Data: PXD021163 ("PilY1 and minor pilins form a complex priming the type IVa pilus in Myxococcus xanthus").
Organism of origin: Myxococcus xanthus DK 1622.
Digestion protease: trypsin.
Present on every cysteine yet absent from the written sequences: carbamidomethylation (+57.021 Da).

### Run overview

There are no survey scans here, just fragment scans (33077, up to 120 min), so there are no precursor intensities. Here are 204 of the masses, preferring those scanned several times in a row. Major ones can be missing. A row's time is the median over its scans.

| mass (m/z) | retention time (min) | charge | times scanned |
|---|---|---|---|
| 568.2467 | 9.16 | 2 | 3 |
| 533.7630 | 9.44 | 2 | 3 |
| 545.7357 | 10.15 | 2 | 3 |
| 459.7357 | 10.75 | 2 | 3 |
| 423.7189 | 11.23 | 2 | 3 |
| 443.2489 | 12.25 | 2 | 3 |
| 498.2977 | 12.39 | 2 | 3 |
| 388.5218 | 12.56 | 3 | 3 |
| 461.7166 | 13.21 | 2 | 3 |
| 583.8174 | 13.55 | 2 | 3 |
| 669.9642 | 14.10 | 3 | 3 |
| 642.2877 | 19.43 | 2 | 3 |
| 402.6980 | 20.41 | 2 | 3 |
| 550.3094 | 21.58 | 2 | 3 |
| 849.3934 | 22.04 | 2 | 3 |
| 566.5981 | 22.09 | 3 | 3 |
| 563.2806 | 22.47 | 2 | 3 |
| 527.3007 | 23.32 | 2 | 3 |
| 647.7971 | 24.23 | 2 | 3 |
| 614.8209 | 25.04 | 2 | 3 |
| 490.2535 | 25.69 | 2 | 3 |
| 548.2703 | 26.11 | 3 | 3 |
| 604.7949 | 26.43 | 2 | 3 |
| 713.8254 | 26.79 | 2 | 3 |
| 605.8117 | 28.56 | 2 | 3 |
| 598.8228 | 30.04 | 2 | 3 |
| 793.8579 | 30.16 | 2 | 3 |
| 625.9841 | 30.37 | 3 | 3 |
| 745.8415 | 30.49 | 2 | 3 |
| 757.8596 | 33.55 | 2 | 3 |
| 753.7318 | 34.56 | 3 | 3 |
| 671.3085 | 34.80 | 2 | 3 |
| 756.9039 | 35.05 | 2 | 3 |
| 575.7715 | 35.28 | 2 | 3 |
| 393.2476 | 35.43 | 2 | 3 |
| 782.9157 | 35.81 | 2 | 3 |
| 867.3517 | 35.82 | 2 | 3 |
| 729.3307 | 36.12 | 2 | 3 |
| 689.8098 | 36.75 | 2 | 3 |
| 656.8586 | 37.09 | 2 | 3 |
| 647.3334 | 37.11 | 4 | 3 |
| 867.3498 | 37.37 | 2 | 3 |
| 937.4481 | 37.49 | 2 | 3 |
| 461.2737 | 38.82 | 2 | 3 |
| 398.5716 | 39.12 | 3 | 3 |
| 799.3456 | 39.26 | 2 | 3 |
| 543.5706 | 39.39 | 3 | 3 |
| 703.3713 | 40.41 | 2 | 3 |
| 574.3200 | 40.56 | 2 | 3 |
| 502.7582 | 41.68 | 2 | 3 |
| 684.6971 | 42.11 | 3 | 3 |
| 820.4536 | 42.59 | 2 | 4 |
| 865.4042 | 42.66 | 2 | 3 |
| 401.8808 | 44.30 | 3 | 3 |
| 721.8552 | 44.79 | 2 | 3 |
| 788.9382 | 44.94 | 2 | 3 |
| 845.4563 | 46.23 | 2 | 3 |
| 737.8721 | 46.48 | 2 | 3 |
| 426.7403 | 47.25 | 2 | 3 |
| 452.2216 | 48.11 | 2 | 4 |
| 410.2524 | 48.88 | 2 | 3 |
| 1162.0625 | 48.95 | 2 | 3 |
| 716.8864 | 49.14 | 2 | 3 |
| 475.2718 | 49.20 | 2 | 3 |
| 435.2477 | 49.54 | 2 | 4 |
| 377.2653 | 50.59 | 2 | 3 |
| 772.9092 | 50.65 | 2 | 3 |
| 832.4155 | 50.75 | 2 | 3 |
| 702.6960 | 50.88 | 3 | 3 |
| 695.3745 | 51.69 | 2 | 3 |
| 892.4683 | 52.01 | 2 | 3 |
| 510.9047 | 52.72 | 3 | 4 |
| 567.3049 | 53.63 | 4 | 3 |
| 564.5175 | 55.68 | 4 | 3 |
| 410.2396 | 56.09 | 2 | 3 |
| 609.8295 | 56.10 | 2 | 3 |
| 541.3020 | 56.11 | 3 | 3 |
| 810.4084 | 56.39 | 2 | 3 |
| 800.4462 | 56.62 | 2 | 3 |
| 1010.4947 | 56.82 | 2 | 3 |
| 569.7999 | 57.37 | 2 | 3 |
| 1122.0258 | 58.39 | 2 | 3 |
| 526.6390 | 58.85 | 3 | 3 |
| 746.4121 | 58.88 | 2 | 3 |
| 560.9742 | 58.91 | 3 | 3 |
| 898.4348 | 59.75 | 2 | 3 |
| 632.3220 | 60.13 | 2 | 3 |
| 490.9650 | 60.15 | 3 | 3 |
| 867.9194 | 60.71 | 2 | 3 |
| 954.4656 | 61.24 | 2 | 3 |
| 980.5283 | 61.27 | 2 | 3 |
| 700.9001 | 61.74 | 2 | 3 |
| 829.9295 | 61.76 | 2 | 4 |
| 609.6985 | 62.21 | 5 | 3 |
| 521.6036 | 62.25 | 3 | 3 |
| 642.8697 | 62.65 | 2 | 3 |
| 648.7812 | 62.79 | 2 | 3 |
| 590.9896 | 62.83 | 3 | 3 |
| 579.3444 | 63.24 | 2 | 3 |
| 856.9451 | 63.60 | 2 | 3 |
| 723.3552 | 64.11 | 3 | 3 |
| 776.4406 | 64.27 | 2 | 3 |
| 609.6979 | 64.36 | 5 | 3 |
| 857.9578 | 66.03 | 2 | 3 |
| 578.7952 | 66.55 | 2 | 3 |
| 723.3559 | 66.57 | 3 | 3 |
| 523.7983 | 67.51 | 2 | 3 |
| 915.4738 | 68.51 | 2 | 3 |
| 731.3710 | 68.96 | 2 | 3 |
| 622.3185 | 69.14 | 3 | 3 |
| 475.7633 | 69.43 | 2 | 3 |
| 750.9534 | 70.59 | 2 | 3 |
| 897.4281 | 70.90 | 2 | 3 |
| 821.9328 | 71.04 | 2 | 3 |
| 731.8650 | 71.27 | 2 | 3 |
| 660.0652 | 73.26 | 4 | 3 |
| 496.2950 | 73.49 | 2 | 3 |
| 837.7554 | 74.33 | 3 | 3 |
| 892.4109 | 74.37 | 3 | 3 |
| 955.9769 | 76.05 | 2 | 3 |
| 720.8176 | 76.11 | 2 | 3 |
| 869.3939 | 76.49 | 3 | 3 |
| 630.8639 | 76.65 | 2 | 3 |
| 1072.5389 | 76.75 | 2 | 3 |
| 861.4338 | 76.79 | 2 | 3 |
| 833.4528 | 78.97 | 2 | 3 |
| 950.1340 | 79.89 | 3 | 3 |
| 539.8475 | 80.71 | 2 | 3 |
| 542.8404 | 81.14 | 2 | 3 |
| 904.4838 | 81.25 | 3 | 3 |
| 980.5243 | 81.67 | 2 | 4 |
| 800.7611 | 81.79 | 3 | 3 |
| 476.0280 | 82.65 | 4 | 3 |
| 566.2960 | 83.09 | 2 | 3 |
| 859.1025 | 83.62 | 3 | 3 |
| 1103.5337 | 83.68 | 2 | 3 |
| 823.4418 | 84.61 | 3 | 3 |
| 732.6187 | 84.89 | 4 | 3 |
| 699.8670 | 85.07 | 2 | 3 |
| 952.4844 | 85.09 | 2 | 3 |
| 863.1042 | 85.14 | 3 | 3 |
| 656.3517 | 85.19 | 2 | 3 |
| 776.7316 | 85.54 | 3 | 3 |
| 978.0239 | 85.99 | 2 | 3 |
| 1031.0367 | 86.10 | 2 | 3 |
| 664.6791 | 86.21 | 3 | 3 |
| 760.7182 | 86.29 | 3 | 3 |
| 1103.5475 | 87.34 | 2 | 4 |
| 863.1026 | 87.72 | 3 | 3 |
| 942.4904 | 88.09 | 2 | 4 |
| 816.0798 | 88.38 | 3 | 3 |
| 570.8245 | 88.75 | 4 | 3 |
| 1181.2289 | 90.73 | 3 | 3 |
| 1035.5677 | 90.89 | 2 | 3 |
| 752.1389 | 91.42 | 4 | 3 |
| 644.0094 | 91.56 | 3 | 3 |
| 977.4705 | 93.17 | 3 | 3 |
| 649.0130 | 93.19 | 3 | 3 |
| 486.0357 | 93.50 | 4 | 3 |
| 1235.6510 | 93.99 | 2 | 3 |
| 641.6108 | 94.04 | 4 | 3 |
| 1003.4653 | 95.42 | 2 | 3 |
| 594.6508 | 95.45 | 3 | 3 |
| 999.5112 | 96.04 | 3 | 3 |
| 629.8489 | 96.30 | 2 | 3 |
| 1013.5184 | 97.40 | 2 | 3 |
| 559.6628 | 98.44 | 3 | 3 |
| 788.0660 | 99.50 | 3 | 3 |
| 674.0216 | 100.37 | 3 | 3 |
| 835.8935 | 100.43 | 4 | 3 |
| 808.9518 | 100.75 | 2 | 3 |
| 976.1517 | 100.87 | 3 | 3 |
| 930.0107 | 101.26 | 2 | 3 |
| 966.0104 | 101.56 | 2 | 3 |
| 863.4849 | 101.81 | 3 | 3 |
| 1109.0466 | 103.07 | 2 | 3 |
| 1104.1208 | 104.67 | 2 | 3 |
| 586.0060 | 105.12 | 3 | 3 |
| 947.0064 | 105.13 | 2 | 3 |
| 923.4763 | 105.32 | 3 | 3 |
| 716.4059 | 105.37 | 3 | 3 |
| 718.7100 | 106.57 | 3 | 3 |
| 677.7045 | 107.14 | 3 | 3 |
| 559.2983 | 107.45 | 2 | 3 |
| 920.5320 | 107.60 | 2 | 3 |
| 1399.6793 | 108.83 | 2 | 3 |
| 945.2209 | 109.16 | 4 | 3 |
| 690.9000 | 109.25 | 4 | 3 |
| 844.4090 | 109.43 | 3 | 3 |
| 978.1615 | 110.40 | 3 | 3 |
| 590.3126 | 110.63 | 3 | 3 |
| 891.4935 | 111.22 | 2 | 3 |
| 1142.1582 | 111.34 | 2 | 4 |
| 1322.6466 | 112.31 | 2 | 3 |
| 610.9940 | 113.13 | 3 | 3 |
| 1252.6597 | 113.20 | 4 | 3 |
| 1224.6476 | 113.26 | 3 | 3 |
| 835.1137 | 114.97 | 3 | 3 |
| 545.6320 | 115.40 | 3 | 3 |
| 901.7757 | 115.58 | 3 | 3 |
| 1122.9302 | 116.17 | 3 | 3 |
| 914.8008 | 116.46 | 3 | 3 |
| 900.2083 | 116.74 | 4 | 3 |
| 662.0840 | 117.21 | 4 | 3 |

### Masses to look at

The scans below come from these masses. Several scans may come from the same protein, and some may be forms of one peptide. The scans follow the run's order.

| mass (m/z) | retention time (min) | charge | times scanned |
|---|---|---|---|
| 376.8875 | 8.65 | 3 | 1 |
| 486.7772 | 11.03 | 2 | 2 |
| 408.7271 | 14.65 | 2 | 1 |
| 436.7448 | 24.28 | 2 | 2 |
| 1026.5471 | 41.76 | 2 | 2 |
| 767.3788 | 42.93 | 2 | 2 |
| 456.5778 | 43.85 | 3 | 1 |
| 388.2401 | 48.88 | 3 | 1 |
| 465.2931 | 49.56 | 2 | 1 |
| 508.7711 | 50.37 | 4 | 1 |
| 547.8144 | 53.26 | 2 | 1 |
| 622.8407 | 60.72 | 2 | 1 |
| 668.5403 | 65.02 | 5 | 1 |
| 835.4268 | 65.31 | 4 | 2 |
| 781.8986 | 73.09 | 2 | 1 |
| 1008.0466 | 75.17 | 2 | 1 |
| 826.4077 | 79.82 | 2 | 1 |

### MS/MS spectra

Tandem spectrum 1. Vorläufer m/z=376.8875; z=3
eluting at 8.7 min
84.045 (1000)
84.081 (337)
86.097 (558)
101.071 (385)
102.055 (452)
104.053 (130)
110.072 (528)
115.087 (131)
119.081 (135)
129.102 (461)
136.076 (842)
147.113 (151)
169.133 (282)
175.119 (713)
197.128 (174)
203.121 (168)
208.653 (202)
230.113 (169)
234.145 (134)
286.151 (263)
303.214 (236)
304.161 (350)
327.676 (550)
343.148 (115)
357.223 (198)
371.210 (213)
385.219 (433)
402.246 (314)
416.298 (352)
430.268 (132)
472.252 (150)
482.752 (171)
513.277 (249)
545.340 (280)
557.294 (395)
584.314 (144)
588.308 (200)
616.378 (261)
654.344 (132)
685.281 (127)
Interpreted peaks: 175.119 (y1 +R), 303.214 (y2 +K), 416.298 (y3 +L), 208.653 (y3 2+), 545.340 (y4 +E), 616.378 (y5 +A), 286.151 (b2 +RE), 385.219 (b3 +V), 513.277 (b4 +Q), 584.314 (b5 +A), 357.223 (a3), 371.210 (parent-NH3 3+), 84.045 (immonium E-H2O), 84.081 (immonium K-NH3), 86.097 (immonium L/I), 101.071 (immonium Q), 102.055 (immonium E)
Interpretation: REVQAELKR
Est. probability: 99%

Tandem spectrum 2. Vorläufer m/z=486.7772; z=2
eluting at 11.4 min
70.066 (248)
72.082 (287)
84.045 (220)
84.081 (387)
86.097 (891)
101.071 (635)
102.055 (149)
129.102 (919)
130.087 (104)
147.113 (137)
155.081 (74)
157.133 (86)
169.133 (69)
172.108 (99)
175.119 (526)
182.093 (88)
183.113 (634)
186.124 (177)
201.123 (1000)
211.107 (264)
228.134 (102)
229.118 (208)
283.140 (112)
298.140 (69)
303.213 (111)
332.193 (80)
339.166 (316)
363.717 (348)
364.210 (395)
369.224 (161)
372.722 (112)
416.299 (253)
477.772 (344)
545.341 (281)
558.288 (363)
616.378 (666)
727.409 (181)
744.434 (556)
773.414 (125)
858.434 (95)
Compared with scan 1, the neutral mass is about 156.10 Da lighter. Recurring here: that scan's y1, y2, y3, y4 and y5. Shifted by that mass: scan 1's b3 to 229.118 (b2 here).
Interpreted peaks: 175.119 (y1 +R), 303.213 (y2 +K), 416.299 (y3 +L), 545.341 (y4 +E), 616.378 (y5 +A), 744.434 (y6 +Q), 372.722 (y6 2+), 229.118 (b2 +EV), 727.409 (y6-NH3), 363.717 (y6-H2O 2+), 364.210 (y6-NH3 2+), 211.107 (b2-H2O), 339.166 (b3-H2O), 102.055 (a1), 201.123 (a2), 477.772 (parent-H2O 2+), 228.134 (int. VQ), 72.082 (immonium V), 84.045 (immonium E-H2O), 84.081 (immonium K-NH3), 86.097 (immonium L/I), 101.071 (immonium Q)
Interpretation: EVQAELKR
Est. probability: 99%

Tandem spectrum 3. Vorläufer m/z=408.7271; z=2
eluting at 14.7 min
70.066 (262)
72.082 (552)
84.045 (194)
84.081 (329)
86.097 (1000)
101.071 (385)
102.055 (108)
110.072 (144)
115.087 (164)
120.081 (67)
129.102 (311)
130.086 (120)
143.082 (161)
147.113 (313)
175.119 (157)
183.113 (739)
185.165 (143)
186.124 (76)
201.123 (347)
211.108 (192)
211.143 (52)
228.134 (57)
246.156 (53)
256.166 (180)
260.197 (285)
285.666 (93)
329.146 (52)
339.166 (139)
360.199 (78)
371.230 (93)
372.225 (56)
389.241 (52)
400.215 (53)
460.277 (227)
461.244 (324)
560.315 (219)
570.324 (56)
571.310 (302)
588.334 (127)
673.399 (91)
Relative to scan 2, this peptide measures about 156.10 Da lighter. Shifted by that mass: scan 2's y2 to 147.113 (y1 here), y3 to 260.197 (y2 here), y4 to 389.241 (y3 here), y5 to 460.277 (y4 here), y6 to 588.334 (y5 here).
Interpreted peaks: 147.113 (y1 +K), 260.197 (y2 +L), 389.241 (y3 +E), 460.277 (y4 +A), 588.334 (y5 +Q), 129.102 (y1-H2O), 130.086 (y1-NH3), 371.230 (y3-H2O), 570.324 (y5-H2O), 571.310 (y5-NH3), 285.666 (y5-H2O 2+), 211.108 (b2-H2O), 339.166 (b3-H2O), 102.055 (a1), 201.123 (a2), 400.215 (parent-NH3 2+), 228.134 (int. VQ), 329.146 (int. QAE), 72.082 (immonium V), 84.045 (immonium E-H2O), 84.081 (immonium K-NH3), 86.097 (immonium L/I), 101.071 (immonium Q)
Interpretation: EVQAELK
Est. probability: 99%

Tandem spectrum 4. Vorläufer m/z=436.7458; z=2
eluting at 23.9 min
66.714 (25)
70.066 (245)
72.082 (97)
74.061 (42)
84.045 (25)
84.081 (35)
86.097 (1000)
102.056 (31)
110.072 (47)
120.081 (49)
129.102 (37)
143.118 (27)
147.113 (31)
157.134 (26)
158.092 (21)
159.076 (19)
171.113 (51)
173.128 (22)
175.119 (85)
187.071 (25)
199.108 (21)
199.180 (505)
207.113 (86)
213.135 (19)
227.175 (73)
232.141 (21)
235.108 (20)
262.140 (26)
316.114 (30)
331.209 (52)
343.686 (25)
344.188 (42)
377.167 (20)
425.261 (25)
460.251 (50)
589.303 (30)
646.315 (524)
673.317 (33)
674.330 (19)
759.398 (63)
Interpreted peaks: 175.119 (y1 +R), 460.251 (y4 +GEV), 646.315 (y6 +EG), 759.398 (y7 +L), 227.175 (b2 +LL), 158.092 (y1-NH3), 199.180 (a2), 159.076 (int. EG-CO), 187.071 (int. EG), 72.082 (immonium V), 84.045 (immonium E-H2O), 86.097 (immonium L/I), 102.056 (immonium E)
Interpretation: LLEGGEVR
Est. probability: 55%
Other possibilities: something else (confidence 45%)

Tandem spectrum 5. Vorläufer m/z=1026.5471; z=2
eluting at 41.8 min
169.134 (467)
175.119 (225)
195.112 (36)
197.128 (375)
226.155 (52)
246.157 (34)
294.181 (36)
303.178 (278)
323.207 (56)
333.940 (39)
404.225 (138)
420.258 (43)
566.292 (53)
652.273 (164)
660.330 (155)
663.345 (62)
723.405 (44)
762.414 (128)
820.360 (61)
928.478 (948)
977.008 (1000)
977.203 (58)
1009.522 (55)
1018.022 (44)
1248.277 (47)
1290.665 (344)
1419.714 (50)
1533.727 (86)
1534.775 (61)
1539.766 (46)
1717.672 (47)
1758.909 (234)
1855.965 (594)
Interpreted peaks: 175.119 (y1 +R), 660.330 (y6), 1290.665 (y12), 1419.714 (y13 +E), 1758.909 (y16 +PKN), 1855.965 (y17 +P), 928.478 (y17 2+), 977.008 (y18 2+ +P), 197.128 (b2 +VP), 294.181 (b3 +P), 762.414 (b7), 169.134 (a2), 1018.022 (parent-NH3 2+), 195.112 (int. PP), 226.155 (int. PK), 323.207 (int. PPK), 420.258 (int. PPPK), 566.292 (int. PPKNE), 663.345 (int. PPPKNE)
Interpretation: VPPPKNEPVLSYAPGTTER
Est. probability: 90%

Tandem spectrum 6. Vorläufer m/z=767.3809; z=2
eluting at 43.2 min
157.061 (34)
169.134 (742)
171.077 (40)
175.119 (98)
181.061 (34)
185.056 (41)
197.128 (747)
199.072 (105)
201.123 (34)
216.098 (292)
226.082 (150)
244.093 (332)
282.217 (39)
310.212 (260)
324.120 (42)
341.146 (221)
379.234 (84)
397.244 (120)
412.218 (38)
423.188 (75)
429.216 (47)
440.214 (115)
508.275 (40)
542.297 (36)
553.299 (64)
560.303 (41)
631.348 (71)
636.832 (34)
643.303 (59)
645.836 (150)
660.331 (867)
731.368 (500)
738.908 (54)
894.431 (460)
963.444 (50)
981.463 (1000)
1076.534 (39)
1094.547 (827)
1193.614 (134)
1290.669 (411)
Against scan 5, this peptide measures about 518.33 Da lighter. Recurring here: that scan's y1, y6 and y12.
Interpreted peaks: 175.119 (y1 +R), 660.331 (y6), 731.368 (y7 +A), 894.431 (y8 +Y), 981.463 (y9 +S), 1094.547 (y10 +L), 1193.614 (y11 +V), 1290.669 (y12 +P), 645.836 (y12 2+), 244.093 (b2 +NE), 341.146 (b3 +P), 440.214 (b4 +V), 553.299 (b5 +L), 643.303 (y6-NH3), 963.444 (y9-H2O), 1076.534 (y10-H2O), 636.832 (y12-H2O 2+), 226.082 (b2-H2O), 324.120 (b3-NH3), 423.188 (b4-NH3), 216.098 (a2), 412.218 (a4), 169.134 (int. PV-CO), 197.128 (int. PV), 201.123 (int. LS), 310.212 (int. PVL), 397.244 (int. PVLS), 631.348 (int. PVLSYA)
Interpretation: NEPVLSYAPGTTER
Est. probability: 99%

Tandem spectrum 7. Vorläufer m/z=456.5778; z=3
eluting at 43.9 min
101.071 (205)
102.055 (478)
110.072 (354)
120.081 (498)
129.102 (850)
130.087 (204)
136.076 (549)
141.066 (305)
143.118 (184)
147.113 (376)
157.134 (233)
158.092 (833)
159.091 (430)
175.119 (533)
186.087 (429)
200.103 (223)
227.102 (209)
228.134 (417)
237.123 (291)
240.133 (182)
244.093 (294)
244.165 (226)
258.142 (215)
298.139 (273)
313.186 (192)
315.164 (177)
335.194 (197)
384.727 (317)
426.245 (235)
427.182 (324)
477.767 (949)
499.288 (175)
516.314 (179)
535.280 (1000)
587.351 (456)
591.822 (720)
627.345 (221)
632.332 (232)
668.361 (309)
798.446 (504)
Interpreted peaks: 175.119 (y1 +R), 426.245 (y4 +PPG), 335.194 (y6 2+ +SR), 384.727 (y7 2+ +V), 477.767 (y8 2+ +W), 535.280 (y9 2+ +D), 591.822 (y10 2+ +I), 627.345 (y11 2+ +A), 186.087 (b2 +NA), 158.092 (a2), 159.091 (immonium W)
Interpretation: NAIDWVSRPPGR
Est. probability: 99%

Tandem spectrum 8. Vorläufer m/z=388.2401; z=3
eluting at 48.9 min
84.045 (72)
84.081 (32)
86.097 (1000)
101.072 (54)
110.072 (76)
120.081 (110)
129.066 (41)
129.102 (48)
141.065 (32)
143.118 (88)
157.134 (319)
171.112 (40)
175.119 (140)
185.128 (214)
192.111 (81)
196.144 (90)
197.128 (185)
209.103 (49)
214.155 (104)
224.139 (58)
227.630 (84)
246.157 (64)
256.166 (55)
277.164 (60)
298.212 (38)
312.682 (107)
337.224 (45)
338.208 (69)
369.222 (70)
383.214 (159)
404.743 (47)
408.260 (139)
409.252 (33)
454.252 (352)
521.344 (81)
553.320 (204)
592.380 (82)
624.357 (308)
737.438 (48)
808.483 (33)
Interpreted peaks: 175.119 (y1 +R), 246.157 (y2 +A), 383.214 (y3 +H), 192.111 (y3 2+), 454.252 (y4 +A), 227.630 (y4 2+), 553.320 (y5 +V), 277.164 (y5 2+), 624.357 (y6 +A), 312.682 (y6 2+), 737.438 (y7 +I), 369.222 (y7 2+), 808.483 (y8 +A), 404.743 (y8 2+), 224.139 (b2-H2O), 337.224 (b3-H2O), 338.208 (b3-NH3), 408.260 (b4-H2O), 521.344 (b5-H2O), 592.380 (b6-H2O), 101.072 (a1), 214.155 (a2), 143.118 (int. AV-CO), 157.134 (int. LA-CO), 171.112 (int. AV), 185.128 (int. LA), 209.103 (int. AH), 256.166 (int. AIA), 298.212 (int. LLA), 84.045 (immonium Q-NH3), 86.097 (immonium L/I), 110.072 (immonium H)
Interpretation: QLLAIAVAHAR
Est. probability: 99%

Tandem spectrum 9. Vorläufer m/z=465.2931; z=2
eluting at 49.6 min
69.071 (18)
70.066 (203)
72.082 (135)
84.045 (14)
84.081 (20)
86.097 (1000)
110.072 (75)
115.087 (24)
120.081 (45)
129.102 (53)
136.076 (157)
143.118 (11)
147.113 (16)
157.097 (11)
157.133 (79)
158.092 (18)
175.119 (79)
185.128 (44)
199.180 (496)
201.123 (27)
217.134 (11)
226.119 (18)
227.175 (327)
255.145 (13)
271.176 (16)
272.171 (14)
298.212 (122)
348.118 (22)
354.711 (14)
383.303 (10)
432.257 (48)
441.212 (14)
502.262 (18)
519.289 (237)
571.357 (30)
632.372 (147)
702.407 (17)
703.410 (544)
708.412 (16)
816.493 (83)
Interpreted peaks: 175.119 (y1 +R), 432.257 (y4 +GSL), 519.289 (y5 +S), 632.372 (y6 +I), 703.410 (y7 +A), 816.493 (y8 +L), 227.175 (b2 +IL), 298.212 (b3 +A), 158.092 (y1-NH3), 271.176 (y2-NH3), 502.262 (y5-NH3), 199.180 (a2), 157.133 (int. LA-CO), 185.128 (int. LA), 201.123 (int. IS), 86.097 (immonium L/I)
Interpretation: ILAISGSLR
Est. probability: 99%

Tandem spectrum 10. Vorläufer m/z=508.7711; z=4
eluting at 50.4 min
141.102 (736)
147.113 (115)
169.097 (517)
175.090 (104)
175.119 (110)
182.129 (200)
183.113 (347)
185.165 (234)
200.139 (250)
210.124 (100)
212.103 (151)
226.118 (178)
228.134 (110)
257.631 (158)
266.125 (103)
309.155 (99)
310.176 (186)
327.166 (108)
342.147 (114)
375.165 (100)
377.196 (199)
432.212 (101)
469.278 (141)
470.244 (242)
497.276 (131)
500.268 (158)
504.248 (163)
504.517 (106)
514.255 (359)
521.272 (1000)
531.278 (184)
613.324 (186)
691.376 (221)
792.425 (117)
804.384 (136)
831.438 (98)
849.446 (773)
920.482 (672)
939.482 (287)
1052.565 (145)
Interpreted peaks: 175.119 (y1 +R), 377.196 (y3 +MA), 514.255 (y4 +H), 257.631 (y4 2+), 613.324 (y5 +V), 939.482 (y8 +PTQ), 470.244 (y8 2+), 1052.565 (y9 +L), 228.134 (b2 +QV), 210.124 (b2-H2O), 342.147 (b3-NH3), 432.212 (b9-H2O 2+), 200.139 (a2), 504.517 (parent-NH3 4+), 266.125 (int. GAH), 309.155 (int. PTQ-H2O), 327.166 (int. PTQ)
Interpretation: QVMASVGAHVLPTQVHMAR
Est. probability: 90%

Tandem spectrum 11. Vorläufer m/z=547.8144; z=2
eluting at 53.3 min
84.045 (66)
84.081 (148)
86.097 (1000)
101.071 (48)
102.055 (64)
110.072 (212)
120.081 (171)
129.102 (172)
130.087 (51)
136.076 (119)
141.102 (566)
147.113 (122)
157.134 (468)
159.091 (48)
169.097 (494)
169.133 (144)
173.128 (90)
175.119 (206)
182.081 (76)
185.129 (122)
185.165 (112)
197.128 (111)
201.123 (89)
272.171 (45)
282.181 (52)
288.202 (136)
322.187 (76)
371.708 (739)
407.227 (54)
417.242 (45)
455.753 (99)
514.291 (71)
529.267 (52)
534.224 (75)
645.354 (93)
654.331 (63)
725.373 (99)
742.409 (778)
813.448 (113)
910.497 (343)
Interpreted peaks: 175.119 (y1 +R), 288.202 (y2 +L), 417.242 (y3 +E), 645.354 (y5 +VE), 742.409 (y6 +P), 371.708 (y6 2+), 813.448 (y7 +A), 407.227 (y7 2+), 910.497 (y8 +P), 455.753 (y8 2+), 185.129 (b2 +AL), 282.181 (b3 +P), 157.134 (a2), 141.102 (int. PA-CO), 169.097 (int. PA), 169.133 (int. PV-CO), 197.128 (int. PV), 84.045 (immonium E-H2O), 86.097 (immonium L/I), 102.055 (immonium E)
Interpretation: ALPAPVEELR
Est. probability: 99%

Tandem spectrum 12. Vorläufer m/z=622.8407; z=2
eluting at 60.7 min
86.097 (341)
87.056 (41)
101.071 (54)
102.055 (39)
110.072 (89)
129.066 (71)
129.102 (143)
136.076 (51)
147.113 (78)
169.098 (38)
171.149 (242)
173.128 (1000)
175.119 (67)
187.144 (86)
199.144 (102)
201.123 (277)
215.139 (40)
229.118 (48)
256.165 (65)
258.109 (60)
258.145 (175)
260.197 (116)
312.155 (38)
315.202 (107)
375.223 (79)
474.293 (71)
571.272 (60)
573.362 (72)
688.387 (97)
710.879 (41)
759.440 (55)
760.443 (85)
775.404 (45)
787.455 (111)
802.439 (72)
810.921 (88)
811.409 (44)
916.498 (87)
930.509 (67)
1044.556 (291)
Interpreted peaks: 147.113 (y1 +K), 260.197 (y2 +L), 375.223 (y3 +D), 474.293 (y4 +V), 573.362 (y5 +V), 688.387 (y6 +D), 787.455 (y7 +V), 916.498 (y8 +E), 1044.556 (y10 +GA), 201.123 (b2 +SL), 258.145 (b3 +G), 129.102 (y1-H2O), 173.128 (a2), 101.071 (int. GA-CO), 129.066 (int. GA), 171.149 (int. VV-CO), 199.144 (int. VV), 229.118 (int. EV), 258.109 (int. GAE), 86.097 (immonium L/I), 102.055 (immonium E)
Interpretation: SLGAEVDVVDLK
Est. probability: 99%

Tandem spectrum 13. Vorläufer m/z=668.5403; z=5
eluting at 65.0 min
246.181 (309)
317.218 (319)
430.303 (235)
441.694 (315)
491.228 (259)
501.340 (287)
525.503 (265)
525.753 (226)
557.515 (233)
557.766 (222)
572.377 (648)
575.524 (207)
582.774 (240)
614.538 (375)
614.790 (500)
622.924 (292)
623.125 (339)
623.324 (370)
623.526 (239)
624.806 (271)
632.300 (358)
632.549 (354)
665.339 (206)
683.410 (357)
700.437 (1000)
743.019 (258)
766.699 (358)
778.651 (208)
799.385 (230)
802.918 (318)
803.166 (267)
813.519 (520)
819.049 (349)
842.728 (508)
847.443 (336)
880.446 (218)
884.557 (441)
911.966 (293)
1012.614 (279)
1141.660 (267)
Interpreted peaks: 246.181 (y2 +VK), 317.218 (y3 +A), 430.303 (y4 +L), 501.340 (y5 +A), 572.377 (y6 +A), 700.437 (y7 +Q), 813.519 (y8 +I), 884.557 (y9 +A), 1012.614 (y10 +Q), 1141.660 (y11 +E), 847.443 (y17 2+), 911.966 (y18 2+ +E), 622.924 (y29 5+), 441.694 (b7 2+), 491.228 (b8 2+ +V), 819.049 (b22 3+), 842.728 (b23 3+ +A), 683.410 (y7-NH3), 802.918 (y16-H2O 2+), 624.806 (b11-H2O 2+), 623.125 (y29 5+ 13C), 623.324 (y29 5+ 13C2), 623.526 (y29 5+ 13C3)
Interpretation: MPHNHQHVLATLHEADASHAEQAIQAALAVK
Est. probability: 90%

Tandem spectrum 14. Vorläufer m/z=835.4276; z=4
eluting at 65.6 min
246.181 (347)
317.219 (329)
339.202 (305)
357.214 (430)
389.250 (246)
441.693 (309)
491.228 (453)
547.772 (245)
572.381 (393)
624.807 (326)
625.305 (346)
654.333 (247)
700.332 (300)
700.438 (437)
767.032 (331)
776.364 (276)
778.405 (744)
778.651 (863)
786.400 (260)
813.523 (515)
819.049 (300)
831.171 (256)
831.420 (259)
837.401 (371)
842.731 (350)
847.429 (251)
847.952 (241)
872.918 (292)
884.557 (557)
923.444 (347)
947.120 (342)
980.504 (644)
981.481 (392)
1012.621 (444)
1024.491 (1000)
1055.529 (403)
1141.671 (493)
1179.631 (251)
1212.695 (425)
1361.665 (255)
The same neutral mass as scan 13, at another charge. The peaks in common include scan 13's y2, y3, y6, y7, y8, y9, y10 and y11.
Interpreted peaks: 246.181 (y2 +VK), 317.219 (y3 +A), 572.381 (y6 +AAL), 700.438 (y7 +Q), 813.523 (y8 +I), 884.557 (y9 +A), 1012.621 (y10 +Q), 1141.671 (y11 +E), 1212.695 (y12 +A), 980.504 (y19 2+), 1179.631 (y23 2+), 778.405 (y29 4+), 441.693 (b7 2+), 491.228 (b8 2+ +V), 547.772 (b9 2+ +L), 776.364 (b21 3+), 819.049 (b22 3+ +Q), 842.731 (b23 3+ +A), 624.807 (b11-H2O 2+), 625.305 (b11-NH3 2+), 831.171 (parent-NH3 4+), 778.651 (y29 4+ 13C), 831.420 (parent-NH3 4+ 13C)
Interpretation: MPHNHQHVLATLHEADASHAEQAIQAALAVK
Est. probability: 90%

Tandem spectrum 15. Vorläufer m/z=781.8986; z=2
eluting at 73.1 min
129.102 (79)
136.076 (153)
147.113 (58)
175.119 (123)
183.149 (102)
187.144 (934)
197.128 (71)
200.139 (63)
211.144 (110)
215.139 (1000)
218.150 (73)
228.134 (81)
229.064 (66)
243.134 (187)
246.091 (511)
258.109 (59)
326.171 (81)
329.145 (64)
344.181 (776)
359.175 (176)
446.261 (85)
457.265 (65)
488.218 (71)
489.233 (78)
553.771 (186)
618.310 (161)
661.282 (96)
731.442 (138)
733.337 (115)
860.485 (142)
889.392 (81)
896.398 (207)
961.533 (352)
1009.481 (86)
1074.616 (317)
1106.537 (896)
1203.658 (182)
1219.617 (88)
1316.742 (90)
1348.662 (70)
Interpreted peaks: 147.113 (y1 +K), 218.150 (y2 +A), 446.261 (y4 +VE), 618.310 (y6 +GD), 733.337 (y7 +D), 896.398 (y8 +Y), 1009.481 (y9 +L), 1106.537 (y10 +P), 553.771 (y10 2+), 1219.617 (y11 +L), 1348.662 (y12 +E), 215.139 (b2 +TL), 344.181 (b3 +E), 457.265 (b4 +L), 129.102 (y1-H2O), 200.139 (y2-H2O), 197.128 (b2-H2O), 326.171 (b3-H2O), 187.144 (a2), 183.149 (int. LP-CO), 211.144 (int. LP), 243.134 (int. LE), 489.233 (int. PLYD), 661.282 (int. PLYDGD), 136.076 (immonium Y)
Interpretation: TLELPLYDGDVEAK
Est. probability: 99%
Another precursor seems to contribute: MNLELTETQTLIR, charge 2, m/z 781.42; its peaks: 175.119 (y1), 246.091 (b2), 359.175 (b3), 488.218 (b4), 731.442 (y6), 860.485 (y7), 961.533 (y8), 1074.616 (y9), 1203.658 (y10), 1316.742 (y11)

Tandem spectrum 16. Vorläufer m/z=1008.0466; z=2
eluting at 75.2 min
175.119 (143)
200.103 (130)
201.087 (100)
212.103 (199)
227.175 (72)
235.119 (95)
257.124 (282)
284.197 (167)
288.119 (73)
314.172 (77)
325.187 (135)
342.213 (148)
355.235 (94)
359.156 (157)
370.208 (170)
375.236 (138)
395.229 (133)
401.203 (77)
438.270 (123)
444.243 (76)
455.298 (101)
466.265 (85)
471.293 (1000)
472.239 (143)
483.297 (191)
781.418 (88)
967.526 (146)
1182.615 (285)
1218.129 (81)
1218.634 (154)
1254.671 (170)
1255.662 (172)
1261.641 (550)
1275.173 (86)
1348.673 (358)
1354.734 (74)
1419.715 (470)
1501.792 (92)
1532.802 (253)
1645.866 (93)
Interpreted peaks: 471.293 (y5), 1261.641 (y12), 1348.673 (y13 +S), 1419.715 (y14 +A), 1532.802 (y15 +I), 1645.866 (y16 +L), 200.103 (b2 +AQ), 257.124 (b3 +G), 370.208 (b4 +L), 483.297 (b5 +L), 466.265 (b5-NH3), 342.213 (a4), 455.298 (a5), 212.103 (int. PGG), 227.175 (int. LL), 284.197 (int. GLL), 325.187 (int. IPGG)
Interpretation: AQGLLIASPEYNSSIPGGLK
Est. probability: 90%

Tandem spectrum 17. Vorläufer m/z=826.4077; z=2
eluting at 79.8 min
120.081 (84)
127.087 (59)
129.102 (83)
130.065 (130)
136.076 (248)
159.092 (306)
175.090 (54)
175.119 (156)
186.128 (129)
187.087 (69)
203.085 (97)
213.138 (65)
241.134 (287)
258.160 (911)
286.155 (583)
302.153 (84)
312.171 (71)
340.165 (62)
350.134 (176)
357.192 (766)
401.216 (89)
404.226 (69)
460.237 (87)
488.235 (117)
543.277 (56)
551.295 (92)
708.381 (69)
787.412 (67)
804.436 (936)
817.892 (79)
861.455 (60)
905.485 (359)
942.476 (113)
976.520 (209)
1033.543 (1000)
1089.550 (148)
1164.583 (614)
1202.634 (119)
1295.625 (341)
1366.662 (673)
Interpreted peaks: 175.119 (y1 +R), 404.226 (y4 +GTA), 551.295 (y5 +F), 804.436 (y8 +PGV), 905.485 (y9 +T), 976.520 (y10 +A), 1033.543 (y11 +G), 1164.583 (y12 +M), 1295.625 (y13 +M), 1366.662 (y14 +A), 286.155 (b2 +WV), 357.192 (b3 +A), 488.235 (b4 +M), 787.412 (y8-NH3), 258.160 (a2), 460.237 (a4), 817.892 (parent-NH3 2+), 175.090 (int. AM-CO), 203.085 (int. AM), 302.153 (int. VAM), 401.216 (int. PGVF), 120.081 (immonium F), 159.092 (immonium W)
Interpretation: WVAMMGATPGVFGTAR
Est. probability: 99%

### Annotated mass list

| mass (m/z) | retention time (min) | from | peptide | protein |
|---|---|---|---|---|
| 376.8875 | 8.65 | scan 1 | REVQAELKR | pruA |
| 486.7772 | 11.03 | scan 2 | EVQAELKR | pruA |
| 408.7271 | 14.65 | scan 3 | EVQAELK | pruA |
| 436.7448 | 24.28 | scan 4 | LLEGGEVR (uncertain) | - |
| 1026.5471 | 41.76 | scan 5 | VPPPKNEPVLSYAPGTTER | pruA |
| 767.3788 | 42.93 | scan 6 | NEPVLSYAPGTTER | pruA |
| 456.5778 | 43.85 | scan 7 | NAIDWVSRPPGR | NADPH-dependent FMN reductase (Q1CYA2) |
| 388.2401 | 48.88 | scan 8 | QLLAIAVAHAR | NADPH-dependent FMN reductase (Q1CYA2) |
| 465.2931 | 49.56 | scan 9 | ILAISGSLR | NADPH-dependent FMN reductase (Q1CYA2) |
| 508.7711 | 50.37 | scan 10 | QVMASVGAHVLPTQVHMAR | NADPH-dependent FMN reductase (Q1CYA2) |
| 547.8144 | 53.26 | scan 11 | ALPAPVEELR | NADPH-dependent FMN reductase (Q1CYA2) |
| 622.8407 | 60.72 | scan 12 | SLGAEVDVVDLK | NADPH-dependent FMN reductase (Q1CYA2) |
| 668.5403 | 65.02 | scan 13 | MPHNHQHVLATLHEADASHAEQAIQAALAVK | pruA |
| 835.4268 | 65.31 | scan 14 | MPHNHQHVLATLHEADASHAEQAIQAALAVK | pruA |
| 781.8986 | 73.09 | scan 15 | TLELPLYDGDVEAK | NADPH-dependent FMN reductase (Q1CYA2) |
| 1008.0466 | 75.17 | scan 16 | AQGLLIASPEYNSSIPGGLK | NADPH-dependent FMN reductase (Q1CYA2) |
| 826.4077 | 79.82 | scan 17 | WVAMMGATPGVFGTAR | NADPH-dependent FMN reductase (Q1CYA2) |

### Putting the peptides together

- Scans 1, 2, 3, 5, 6, 13 and 14: 6 peptides of L-glutamate gamma-semialdehyde dehydrogenase (pruA, Q1CZZ5). These scans cover residues 8-35 and 62-92 of its 551 residues.
- Scans 7, 8, 9, 10, 11, 12, 15, 16 and 17: 9 peptides of NADPH-dependent FMN reductase (MXAN_6498, Q1CYA2). These scans cover residues 6-14, 21-67, 73-104, 110-125 and 132-150 of its 183 residues.